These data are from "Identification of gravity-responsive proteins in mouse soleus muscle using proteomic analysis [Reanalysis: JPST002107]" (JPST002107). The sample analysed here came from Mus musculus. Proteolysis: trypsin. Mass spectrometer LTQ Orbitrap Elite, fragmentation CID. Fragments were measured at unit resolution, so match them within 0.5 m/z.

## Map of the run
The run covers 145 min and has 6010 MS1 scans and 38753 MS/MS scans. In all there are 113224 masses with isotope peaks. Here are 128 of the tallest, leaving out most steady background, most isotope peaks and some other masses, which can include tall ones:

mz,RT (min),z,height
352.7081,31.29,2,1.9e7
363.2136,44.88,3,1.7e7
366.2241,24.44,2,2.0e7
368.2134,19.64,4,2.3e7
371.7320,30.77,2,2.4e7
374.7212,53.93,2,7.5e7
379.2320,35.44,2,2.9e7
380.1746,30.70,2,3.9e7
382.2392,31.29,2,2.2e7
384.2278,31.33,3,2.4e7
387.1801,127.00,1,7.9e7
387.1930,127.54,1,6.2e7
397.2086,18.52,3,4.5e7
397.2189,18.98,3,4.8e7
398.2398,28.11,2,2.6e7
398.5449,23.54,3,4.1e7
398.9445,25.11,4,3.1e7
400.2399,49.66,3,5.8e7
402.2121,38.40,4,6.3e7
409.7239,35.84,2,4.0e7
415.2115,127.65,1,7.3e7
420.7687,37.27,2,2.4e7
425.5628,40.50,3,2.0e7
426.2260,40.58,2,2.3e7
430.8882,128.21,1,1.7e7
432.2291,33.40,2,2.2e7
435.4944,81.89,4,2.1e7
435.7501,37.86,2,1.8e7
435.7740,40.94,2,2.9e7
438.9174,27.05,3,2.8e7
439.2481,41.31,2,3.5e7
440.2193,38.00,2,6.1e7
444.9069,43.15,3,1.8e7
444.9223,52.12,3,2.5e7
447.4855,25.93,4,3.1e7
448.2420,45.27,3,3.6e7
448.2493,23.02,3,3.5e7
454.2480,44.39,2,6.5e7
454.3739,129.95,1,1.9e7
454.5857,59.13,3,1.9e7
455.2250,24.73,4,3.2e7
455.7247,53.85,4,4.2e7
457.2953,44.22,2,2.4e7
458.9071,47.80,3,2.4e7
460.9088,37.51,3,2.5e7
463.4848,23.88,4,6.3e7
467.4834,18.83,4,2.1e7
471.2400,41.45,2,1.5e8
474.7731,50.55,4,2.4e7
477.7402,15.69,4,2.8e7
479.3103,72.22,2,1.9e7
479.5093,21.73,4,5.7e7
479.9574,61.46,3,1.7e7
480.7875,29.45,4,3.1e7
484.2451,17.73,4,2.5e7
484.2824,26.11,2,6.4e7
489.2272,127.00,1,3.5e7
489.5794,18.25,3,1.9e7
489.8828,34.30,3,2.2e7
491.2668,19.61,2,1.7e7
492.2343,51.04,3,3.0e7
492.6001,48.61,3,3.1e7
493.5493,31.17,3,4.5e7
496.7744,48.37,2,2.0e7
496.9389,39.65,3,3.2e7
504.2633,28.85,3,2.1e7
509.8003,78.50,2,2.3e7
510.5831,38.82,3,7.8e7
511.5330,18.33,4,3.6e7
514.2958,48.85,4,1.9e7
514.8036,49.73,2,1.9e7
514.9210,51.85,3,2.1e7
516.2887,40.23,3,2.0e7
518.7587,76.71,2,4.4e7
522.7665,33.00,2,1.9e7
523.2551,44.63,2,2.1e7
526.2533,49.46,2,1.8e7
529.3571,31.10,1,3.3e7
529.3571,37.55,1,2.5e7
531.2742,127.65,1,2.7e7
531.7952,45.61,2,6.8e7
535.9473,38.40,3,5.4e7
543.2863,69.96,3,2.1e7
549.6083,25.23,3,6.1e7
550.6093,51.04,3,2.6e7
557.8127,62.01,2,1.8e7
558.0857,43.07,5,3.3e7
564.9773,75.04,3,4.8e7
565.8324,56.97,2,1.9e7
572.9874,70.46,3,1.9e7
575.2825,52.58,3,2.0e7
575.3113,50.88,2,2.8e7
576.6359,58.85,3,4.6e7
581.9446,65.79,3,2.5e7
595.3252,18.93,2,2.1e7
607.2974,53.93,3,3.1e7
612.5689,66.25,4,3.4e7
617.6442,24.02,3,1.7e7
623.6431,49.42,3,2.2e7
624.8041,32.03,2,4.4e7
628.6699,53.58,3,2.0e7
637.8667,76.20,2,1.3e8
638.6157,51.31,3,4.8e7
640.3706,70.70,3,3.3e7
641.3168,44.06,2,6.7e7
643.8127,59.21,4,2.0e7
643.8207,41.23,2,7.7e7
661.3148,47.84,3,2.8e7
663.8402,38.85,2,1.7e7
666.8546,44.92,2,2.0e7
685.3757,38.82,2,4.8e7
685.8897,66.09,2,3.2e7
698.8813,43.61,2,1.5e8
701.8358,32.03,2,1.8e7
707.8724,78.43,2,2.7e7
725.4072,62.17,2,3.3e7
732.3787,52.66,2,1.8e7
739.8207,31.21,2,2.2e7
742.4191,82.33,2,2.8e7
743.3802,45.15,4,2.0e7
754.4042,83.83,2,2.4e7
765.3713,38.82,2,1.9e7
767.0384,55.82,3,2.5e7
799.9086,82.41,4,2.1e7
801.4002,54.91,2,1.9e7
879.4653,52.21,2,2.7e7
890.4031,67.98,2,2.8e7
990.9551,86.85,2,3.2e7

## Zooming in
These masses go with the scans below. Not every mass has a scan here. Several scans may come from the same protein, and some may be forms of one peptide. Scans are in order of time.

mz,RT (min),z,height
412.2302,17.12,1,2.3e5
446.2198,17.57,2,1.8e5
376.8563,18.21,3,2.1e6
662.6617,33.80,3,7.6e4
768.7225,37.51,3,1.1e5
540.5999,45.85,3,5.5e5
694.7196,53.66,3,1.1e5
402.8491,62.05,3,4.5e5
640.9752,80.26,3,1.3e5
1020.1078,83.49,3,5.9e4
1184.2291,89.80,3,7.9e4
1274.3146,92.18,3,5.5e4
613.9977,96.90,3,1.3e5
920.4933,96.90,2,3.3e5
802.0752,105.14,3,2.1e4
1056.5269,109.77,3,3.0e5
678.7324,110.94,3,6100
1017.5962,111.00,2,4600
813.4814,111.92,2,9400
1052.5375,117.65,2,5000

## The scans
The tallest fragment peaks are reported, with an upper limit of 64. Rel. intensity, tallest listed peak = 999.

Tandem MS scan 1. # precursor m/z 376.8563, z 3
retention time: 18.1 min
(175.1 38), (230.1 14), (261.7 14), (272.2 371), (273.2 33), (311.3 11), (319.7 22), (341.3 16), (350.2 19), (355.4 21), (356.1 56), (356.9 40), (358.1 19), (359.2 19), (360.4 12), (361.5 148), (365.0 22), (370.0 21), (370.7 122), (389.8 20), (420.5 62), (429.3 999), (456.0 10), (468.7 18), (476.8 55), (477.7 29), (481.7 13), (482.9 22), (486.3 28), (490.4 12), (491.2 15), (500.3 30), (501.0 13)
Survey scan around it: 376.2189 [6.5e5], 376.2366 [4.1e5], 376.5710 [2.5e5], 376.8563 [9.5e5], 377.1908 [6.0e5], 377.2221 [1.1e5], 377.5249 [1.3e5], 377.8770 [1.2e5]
Proposed peptide: LRHN[Deamidated]GYDPR
Match confidence: 0.70
Fragment assignments:
mz,ion
429.3,b7 2+
272.2,y2
361.5,y6 2+
175.1,y1

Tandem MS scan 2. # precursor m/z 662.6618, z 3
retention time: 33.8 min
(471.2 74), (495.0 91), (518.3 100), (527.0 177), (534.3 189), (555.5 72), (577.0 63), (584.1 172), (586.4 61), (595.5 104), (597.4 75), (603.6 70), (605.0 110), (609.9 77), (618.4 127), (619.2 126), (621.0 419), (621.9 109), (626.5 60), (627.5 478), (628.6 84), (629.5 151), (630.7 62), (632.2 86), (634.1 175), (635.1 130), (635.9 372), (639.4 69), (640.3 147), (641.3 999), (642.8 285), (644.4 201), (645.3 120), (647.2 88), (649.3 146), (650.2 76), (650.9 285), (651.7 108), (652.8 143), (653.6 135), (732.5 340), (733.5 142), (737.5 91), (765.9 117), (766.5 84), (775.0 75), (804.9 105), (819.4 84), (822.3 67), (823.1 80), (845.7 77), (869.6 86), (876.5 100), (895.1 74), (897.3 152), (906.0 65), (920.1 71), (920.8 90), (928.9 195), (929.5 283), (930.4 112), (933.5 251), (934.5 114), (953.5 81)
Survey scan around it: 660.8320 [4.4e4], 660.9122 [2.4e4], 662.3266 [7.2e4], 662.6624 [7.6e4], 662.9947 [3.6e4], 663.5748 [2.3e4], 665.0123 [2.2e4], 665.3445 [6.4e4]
Proposed peptide: no peptide assigned

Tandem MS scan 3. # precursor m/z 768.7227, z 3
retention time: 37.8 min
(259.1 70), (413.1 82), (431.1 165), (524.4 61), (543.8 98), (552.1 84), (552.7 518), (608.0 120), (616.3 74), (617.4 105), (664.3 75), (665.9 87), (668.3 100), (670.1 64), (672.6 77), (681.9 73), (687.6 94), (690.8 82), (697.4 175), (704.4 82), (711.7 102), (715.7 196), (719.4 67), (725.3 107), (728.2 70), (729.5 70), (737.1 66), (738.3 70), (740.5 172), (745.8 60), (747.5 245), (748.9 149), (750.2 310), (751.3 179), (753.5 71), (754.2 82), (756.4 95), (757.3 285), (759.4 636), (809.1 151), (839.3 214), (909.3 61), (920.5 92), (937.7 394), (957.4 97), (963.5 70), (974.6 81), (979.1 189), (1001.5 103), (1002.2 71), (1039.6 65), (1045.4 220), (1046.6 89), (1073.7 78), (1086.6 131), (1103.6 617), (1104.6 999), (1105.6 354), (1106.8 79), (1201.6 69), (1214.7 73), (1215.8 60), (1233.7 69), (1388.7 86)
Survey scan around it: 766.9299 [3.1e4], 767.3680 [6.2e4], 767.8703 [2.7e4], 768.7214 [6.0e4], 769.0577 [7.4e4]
Proposed peptide: NTSKGTVTGQVQGPEEKVDAMK
Match confidence: 0.99
Fragment assignments:
mz,ion
1103.6,y10
552.7,y10 2+
937.7,y18 2+
1045.4,y20 2+
697.4,y20 3+
431.1,b4
809.1,y15 2+
1086.6,y21-H2O 2+ or y10-NH3
1001.5,y19 2+
668.3,y19 3+
957.4,b10-NH3
665.9,y12 2+
413.1,b4-H2O
974.6,b10
1073.7,b11
616.3,y11 2+
1201.6,b12
909.3,y17 2+

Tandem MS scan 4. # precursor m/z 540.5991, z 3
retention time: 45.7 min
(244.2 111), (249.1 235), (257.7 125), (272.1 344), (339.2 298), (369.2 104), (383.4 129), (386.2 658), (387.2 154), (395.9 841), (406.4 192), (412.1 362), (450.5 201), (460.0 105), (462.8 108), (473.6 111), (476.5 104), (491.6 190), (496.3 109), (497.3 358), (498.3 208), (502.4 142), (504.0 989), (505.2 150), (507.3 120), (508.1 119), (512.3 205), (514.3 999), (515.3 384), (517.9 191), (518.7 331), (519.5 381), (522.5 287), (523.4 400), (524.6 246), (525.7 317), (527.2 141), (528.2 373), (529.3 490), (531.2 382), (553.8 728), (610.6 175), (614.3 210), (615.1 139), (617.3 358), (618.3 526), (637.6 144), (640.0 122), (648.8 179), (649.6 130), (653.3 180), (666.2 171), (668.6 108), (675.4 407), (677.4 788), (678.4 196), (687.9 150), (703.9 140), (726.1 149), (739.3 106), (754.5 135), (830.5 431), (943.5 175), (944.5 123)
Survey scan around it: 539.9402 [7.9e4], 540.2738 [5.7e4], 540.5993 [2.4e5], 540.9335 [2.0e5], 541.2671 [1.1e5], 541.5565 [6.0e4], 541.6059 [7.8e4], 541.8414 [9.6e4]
Proposed peptide: C[Pyro-carbamidomethyl]QDKVSELYKNPR
Match confidence: 0.70
Fragment assignments:
mz,ion
514.3,y4
504.0,y8 2+
395.9,y6 2+
677.4,y5
553.8,b9 2+ or y9 2+
386.2,y3
618.3,b10 2+
830.5,b7
515.3,y4 13C
412.1,y10 3+ or b10 3+
617.3,y10 2+
272.1,y2
339.2,y5 2+
614.3,b5
450.5,y11 3+ or b11 3+
678.4,y5 13C
943.5,b8
387.2,y3 13C
257.7,y4 2+
944.5,b8 13C
496.3,y4-H2O
739.3,y12 2+

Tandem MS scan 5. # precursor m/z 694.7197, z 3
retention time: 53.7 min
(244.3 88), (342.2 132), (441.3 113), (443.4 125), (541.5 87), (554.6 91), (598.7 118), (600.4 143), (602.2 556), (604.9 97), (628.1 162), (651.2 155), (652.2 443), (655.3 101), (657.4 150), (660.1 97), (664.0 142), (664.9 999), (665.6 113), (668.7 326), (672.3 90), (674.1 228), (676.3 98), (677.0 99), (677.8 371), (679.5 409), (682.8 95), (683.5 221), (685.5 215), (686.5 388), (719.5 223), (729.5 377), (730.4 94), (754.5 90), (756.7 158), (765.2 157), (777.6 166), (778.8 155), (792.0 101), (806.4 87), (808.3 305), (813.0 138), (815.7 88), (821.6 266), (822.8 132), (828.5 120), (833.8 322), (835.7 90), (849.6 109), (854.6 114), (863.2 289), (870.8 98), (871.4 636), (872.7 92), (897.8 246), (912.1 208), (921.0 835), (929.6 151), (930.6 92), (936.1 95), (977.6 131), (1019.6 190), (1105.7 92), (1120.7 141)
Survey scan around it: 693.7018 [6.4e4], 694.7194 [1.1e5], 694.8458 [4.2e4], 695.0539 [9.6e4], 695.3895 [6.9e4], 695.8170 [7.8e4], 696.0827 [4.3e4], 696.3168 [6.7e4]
Proposed peptide: NKVVIAEKEAATVEELNPK
Match confidence: 0.99
Fragment assignments:
mz,ion
664.9,y12 2+
921.0,y17 2+
871.4,y16 2+
729.5,y6 or y13 2+
677.8,b13 2+
863.2,b16 2+
821.6,y15 2+
628.1,b12 2+
765.2,y14 2+
929.6,y8
600.4,y5
342.2,b3
828.5,y7
441.3,b4
930.6,y8 13C
754.5,b7
244.3,y2
806.4,b15 2+

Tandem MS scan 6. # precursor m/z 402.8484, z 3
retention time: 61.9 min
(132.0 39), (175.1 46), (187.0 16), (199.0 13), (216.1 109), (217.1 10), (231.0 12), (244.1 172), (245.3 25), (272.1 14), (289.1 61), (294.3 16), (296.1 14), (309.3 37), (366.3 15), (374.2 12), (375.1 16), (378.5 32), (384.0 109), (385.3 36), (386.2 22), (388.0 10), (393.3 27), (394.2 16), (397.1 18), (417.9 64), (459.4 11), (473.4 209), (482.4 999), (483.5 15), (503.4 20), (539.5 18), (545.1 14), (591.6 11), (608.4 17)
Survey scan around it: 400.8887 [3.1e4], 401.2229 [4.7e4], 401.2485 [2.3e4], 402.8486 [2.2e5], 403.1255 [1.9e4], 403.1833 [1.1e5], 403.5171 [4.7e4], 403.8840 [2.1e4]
Proposed peptide: ENGADEDTISR
Match confidence: 0.80
Fragment assignments:
mz,ion
482.4,y9 2+
473.4,b9 2+ or y9-H2O 2+
244.1,b2 or b5 2+
216.1,a2
175.1,y1

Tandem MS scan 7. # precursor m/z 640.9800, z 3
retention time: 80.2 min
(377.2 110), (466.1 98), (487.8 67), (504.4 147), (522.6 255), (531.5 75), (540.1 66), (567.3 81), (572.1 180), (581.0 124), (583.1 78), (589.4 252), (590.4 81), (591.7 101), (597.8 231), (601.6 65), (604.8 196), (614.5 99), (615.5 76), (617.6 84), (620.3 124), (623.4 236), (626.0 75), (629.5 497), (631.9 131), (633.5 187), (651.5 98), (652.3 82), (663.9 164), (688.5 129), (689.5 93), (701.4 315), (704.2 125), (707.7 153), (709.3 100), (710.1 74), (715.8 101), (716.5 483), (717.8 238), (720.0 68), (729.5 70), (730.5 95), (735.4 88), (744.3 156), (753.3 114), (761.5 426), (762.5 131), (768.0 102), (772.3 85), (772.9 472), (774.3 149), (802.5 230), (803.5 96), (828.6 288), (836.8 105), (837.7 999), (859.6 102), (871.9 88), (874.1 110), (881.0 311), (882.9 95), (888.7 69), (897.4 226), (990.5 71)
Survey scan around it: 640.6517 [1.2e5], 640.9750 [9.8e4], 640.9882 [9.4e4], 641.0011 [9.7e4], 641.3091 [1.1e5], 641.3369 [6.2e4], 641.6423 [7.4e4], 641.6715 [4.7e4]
Proposed peptide: C[Carbamidomethyl]SELEEELKN[Deamidated]VTNNLK
Match confidence: 0.80
Competing matches: C[Carbamidomethyl]SELEEELKNVTN[Deamidated]NLK (0.15)
Positional isomers that this scan does not fully resolve.
Fragment assignments for the first candidate:
mz,ion
837.7,y14 2+
716.5,y12 2+
772.9,y13 2+
881.0,y15 2+
589.4,y5
774.3,b13 2+
688.5,y6
377.2,b3
617.6,b10 2+
590.4,y5 13C
990.5,b8

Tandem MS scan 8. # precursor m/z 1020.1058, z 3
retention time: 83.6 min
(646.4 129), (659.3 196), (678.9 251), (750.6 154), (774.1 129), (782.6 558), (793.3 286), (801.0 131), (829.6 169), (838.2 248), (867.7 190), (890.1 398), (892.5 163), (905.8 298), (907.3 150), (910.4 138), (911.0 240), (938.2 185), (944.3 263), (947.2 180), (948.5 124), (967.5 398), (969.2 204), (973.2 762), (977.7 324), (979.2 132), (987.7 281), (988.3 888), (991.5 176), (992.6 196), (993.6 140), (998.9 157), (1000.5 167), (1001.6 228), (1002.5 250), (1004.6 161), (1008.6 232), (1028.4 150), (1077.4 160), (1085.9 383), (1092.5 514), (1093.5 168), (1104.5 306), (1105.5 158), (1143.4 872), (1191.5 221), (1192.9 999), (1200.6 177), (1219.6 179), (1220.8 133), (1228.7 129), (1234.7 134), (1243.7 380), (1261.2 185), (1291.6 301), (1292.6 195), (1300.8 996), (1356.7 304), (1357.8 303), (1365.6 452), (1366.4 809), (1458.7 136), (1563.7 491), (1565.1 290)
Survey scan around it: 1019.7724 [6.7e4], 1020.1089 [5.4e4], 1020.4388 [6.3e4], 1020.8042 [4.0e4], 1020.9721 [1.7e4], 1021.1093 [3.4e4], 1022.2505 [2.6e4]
Proposed peptide: [Carbamyl]-VSVMNTVDTSHEDMIHDAQMDYYGTR
Match confidence: 0.35
Fragment assignments:
mz,ion
1192.9,y20 2+
1143.4,b20 2+ or y19 2+
973.2,y25 3+
1365.6,y23 2+
1085.9,y18 2+
1104.5,y9
1356.7,y11
1357.8,y11 13C
678.9,y11 2+
911.0,y23 3+
969.2,b17-H2O 2+
659.3,y5
1219.6,y10
1200.6,b21 2+
991.5,y16 2+
1004.6,b18-H2O 2+
1105.5,y9 13C
1458.7,b13 or y25 2+
801.0,y13 2+ or b21 3+

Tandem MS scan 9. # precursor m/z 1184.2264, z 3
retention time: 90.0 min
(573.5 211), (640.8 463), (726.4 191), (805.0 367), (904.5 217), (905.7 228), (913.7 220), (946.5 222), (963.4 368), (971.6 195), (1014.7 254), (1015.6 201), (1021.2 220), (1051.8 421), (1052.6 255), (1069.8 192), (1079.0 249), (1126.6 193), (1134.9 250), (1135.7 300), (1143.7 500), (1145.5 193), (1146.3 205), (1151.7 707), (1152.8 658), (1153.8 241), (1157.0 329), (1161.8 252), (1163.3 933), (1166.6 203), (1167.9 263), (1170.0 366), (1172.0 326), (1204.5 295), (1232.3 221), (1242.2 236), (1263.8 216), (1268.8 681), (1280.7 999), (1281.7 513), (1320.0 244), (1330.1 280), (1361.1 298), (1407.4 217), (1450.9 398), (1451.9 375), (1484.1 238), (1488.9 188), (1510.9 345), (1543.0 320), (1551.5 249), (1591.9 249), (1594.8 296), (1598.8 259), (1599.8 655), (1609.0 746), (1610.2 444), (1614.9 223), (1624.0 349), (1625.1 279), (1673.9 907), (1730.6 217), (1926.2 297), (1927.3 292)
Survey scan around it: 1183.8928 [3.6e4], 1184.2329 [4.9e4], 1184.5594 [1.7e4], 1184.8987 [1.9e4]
Proposed peptide: not identified

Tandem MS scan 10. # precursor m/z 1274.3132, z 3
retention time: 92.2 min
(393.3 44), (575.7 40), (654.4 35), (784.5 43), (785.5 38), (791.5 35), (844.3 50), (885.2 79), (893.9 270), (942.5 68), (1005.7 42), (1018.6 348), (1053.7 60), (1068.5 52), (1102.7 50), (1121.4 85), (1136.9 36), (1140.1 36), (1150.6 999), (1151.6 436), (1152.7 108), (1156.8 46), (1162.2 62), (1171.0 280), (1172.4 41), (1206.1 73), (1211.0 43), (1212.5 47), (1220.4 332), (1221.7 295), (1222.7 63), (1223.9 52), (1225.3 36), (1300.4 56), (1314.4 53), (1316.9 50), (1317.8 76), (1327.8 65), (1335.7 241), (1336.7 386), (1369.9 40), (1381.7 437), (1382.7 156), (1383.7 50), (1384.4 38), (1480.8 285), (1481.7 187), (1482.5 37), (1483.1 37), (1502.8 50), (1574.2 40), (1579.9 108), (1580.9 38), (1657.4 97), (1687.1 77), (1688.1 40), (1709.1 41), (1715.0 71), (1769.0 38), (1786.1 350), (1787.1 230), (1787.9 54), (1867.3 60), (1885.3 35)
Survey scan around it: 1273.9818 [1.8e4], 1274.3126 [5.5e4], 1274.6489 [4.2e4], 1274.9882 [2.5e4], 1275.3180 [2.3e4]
Proposed peptide: KKC[Carbamidomethyl]LGELIC[Carbamidomethyl]TLN[Deamidated]AANVPAGTEVVC[Carbamidomethyl]APPTAYIDFAR
Match confidence: 0.45
Competing matches: KKC[Carbamidomethyl]LGELIC[Carbamidomethyl]TLNAAN[Deamidated]VPAGTEVVC[Carbamidomethyl]APPTAYIDFAR (0.20); KKC[Carbamidomethyl]LGELIC[Carbamidomethyl]TLNAANVPAGTEVVC[Carbamidomethyl]APPTAYIDFAR as its M+1 isotope (0.20)
Fragment assignments for the first candidate:
mz,ion
1150.6,y10
1381.7,y12
1151.6,y10 13C
1220.4,b23 2+
1221.7,y11
1480.8,y13
1171.0,b22 2+
893.9,b16 2+
1335.7,b25 2+
1481.7,y13 13C
1382.7,y12 13C
1579.9,y14
1657.4,b31 2+
1121.4,b21 2+
1715.0,b32 2+
1222.7,y11 13C
1162.2,b22-H2O 2+
1053.7,y9
1316.9,b11
1102.7,b9
1502.8,b13
393.3,y3
784.5,y6
1769.0,b16-H2O
1580.9,y14 13C

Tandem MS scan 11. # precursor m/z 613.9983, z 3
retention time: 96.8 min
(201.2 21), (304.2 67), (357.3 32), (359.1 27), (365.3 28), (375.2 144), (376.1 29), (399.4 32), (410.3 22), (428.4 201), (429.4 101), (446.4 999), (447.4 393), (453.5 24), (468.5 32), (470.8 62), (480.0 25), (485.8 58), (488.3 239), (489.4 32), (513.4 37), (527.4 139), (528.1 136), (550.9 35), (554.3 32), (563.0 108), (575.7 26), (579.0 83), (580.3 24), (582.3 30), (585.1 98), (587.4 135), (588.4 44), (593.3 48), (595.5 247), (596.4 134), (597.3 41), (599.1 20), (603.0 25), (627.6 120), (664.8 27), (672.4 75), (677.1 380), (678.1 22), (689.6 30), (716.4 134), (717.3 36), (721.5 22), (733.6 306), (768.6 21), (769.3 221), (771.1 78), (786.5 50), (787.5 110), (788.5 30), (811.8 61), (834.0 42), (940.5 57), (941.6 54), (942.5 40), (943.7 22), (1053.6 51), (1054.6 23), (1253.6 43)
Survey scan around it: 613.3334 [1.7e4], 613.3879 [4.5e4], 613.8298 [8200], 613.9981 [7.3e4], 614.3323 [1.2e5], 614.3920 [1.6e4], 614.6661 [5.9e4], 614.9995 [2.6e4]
Proposed peptide: WLVLC[Carbamidomethyl]NPGLAEVIAER
Match confidence: 0.99
Fragment assignments:
mz,ion
677.1,b12 2+
733.6,b13 2+
488.3,y4
375.2,y3
527.4,b9 2+
528.1,y10 2+
587.4,y5
716.4,y6
627.6,b11 2+
787.5,y7
563.0,b10 2+
585.1,y11 2+
771.1,y14 2+
672.4,b5
304.2,y2
940.5,b8
1053.6,b9
786.5,b6
588.4,y5 13C
1253.6,b11
717.3,y6 13C
489.4,y4 13C
399.4,b3
357.3,y3-H2O
788.5,y7 13C
376.1,y3 13C
664.8,y12 2+
721.5,y13 2+

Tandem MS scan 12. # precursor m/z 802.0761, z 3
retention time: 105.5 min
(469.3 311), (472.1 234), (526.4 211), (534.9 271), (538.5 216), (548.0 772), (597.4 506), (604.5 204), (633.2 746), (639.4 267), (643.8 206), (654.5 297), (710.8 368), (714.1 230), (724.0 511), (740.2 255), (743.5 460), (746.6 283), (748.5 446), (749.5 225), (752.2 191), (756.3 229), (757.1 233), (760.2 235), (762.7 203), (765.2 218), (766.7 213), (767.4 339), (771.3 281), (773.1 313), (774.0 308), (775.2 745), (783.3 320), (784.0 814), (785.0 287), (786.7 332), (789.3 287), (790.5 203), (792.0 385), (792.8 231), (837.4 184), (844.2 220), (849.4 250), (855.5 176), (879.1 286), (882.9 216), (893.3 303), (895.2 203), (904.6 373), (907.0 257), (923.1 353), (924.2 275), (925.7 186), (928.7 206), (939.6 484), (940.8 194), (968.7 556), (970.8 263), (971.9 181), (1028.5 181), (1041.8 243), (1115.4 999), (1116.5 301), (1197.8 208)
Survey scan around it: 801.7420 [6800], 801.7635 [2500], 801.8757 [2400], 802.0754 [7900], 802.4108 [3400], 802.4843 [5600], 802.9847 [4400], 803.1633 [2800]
Proposed peptide: not identified

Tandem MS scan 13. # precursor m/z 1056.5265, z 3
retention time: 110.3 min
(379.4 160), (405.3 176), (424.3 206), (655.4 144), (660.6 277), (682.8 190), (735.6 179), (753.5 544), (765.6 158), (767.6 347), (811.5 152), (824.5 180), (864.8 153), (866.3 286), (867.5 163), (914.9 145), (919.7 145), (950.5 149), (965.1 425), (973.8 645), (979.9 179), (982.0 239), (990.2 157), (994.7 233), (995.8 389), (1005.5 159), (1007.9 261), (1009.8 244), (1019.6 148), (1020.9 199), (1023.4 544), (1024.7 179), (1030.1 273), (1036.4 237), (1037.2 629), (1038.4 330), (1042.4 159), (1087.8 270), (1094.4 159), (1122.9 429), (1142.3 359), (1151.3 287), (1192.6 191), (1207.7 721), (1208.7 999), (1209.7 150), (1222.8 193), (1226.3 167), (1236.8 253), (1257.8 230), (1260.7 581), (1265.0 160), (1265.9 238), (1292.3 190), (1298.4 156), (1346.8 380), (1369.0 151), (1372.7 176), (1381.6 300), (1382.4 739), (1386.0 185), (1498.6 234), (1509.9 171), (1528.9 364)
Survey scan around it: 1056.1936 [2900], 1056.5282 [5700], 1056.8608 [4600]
Proposed peptide: THTQDAVPLTLGQEFSGYVQQVQYAMVR as its M+1 isotope
Match confidence: 0.60
Competing matches: THTQDAVPLTLGQ[Deamidated]EFSGYVQQVQYAMVR (0.20); THTQ[Deamidated]DAVPLTLGQEFSGYVQQVQYAMVR (0.05)
Fragment assignments for the first candidate:
mz,ion
1207.7,y21 2+
973.8,b18 2+
753.5,b7
1023.4,b19 2+
1122.9,y9
995.8,y17 2+
1528.9,y13
1142.3,b21-H2O 2+
767.6,y6
1151.3,b21 2+
994.7,y8
405.3,y3
1265.0,b23 2+

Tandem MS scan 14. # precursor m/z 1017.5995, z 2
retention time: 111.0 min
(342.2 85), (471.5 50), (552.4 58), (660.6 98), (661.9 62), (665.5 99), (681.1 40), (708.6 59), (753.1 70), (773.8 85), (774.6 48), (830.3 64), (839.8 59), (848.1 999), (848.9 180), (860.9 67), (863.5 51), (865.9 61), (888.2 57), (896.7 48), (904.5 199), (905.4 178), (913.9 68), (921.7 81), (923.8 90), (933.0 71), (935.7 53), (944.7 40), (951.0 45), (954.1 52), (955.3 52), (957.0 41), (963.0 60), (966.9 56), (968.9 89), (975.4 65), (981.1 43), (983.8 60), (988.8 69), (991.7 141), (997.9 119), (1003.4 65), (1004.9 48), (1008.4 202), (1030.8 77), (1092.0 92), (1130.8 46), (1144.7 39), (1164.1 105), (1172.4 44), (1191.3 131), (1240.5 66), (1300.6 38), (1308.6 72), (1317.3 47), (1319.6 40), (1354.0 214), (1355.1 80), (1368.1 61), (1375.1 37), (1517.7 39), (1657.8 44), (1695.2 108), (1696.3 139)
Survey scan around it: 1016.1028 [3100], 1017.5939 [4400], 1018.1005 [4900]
Proposed peptide: LLLPEDPLISGLLNSQALK
Match confidence: 0.90
Fragment assignments:
mz,ion
848.1,y16 2+
1354.0,y13
1696.3,y16 13C
1695.2,y16
660.6,y6
1092.0,b10
773.8,y7
1355.1,y13 13C
1030.8,y10
774.6,y7 13C
1004.9,b9
1130.8,b11-H2O
1375.1,b13

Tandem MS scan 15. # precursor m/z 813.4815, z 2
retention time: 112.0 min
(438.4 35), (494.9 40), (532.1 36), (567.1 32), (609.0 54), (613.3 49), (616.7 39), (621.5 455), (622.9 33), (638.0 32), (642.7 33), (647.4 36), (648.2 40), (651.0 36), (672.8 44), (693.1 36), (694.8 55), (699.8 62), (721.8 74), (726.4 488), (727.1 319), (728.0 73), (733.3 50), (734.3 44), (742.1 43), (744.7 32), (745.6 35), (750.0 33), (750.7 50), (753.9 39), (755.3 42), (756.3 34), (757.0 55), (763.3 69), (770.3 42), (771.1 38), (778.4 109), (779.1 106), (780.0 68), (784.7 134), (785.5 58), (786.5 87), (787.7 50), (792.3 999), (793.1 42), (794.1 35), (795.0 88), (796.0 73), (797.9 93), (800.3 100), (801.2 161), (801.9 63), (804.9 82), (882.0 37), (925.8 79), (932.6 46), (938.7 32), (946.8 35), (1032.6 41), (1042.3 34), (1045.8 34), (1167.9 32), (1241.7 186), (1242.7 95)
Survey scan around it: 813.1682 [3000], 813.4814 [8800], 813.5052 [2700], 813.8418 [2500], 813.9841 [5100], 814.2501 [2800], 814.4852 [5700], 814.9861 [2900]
Proposed peptide: [Carbamyl]-MPIPVIQAFGILKR
Match confidence: 0.35
Fragment assignments:
mz,ion
726.4,y13 2+ or b13 2+
621.5,y11 2+
1241.7,y11
1242.7,y11 13C
786.5,y7-H2O
733.3,y6
932.6,y8
1045.8,y9

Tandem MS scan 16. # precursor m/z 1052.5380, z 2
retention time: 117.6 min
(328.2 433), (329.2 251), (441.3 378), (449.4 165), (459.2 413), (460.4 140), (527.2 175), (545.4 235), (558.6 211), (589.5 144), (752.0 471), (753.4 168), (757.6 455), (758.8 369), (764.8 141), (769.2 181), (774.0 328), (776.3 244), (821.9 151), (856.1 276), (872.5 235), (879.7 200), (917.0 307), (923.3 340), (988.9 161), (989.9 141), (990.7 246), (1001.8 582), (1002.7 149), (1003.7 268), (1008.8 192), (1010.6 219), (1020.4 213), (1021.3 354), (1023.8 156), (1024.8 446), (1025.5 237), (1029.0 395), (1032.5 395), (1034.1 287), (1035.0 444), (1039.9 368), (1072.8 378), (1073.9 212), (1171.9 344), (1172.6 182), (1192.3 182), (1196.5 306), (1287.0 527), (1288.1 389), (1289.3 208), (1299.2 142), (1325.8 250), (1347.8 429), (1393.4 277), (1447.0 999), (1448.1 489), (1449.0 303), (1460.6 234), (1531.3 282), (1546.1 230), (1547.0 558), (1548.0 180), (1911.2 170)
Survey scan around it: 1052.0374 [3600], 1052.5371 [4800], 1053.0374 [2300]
Proposed peptide: [Carbamyl]-SESLVVC[Carbamidomethyl]DVAEDLVEKLR
Match confidence: 0.80
Fragment assignments:
mz,ion
1447.0,y12
1001.8,y8
1287.0,y11
1448.1,y12 13C
757.6,y6
1347.8,b12
1032.5,b9
1288.1,y11 13C
1072.8,y9
1171.9,y10
923.3,y16 2+
872.5,y7
545.4,y4
1546.1,y13
1073.9,y9 13C
879.7,y15 2+
1002.7,y8 13C
764.8,y13-H2O 2+

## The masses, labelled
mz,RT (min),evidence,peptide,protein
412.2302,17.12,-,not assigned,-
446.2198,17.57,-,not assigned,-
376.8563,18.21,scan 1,LRHN[Deamidated]GYDPR (uncertain),"Ckmt2, if the peptide is right"
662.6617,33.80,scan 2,not assigned,-
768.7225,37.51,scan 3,NTSKGTVTGQVQGPEEKVDAMK,Acyp2
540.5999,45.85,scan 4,C[Pyro-carbamidomethyl]QDKVSELYKNPR (uncertain),"Pygm, if the peptide is right"
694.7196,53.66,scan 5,NKVVIAEKEAATVEELNPK,Nap1l4
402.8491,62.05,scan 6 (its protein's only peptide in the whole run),ENGADEDTISR (uncertain),"Map3k5, if the peptide is right (rests on one peptide)"
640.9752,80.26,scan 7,C[Carbamidomethyl]SELEEELKN[Deamidated]VTNNLK (site uncertain),Tpm3
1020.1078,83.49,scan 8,[Carbamyl]-VSVMNTVDTSHEDMIHDAQMDYYGTR (only a guess),"Sec13, if the peptide is right"
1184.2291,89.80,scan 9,not assigned,-
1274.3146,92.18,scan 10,KKC[Carbamidomethyl]LGELIC[Carbamidomethyl]TLN[Deamidated]AANVPAGTEVVC[Carbamidomethyl]APPTAYIDFAR (modification uncertain),Tpi1
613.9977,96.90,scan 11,WLVLC[Carbamidomethyl]NPGLAEVIAER,Pygm
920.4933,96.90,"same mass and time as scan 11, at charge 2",WLVLC[Carbamidomethyl]NPGLAEVIAER,Pygm
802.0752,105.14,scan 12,not assigned,-
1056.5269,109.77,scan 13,THTQDAVPLTLGQEFSGYVQQVQYAMVR as its M+1 isotope (modification uncertain),Fh
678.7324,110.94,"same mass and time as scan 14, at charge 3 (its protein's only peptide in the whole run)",LLLPEDPLISGLLNSQALK,Fasn (rests on one peptide)
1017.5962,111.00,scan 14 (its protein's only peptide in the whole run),LLLPEDPLISGLLNSQALK,Fasn (rests on one peptide)
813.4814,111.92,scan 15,[Carbamyl]-MPIPVIQAFGILKR (only a guess),"Fh, if the peptide is right"
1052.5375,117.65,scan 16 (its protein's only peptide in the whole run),[Carbamyl]-SESLVVC[Carbamidomethyl]DVAEDLVEKLR (uncertain),"Gmfb, if the peptide is right (rests on one peptide)"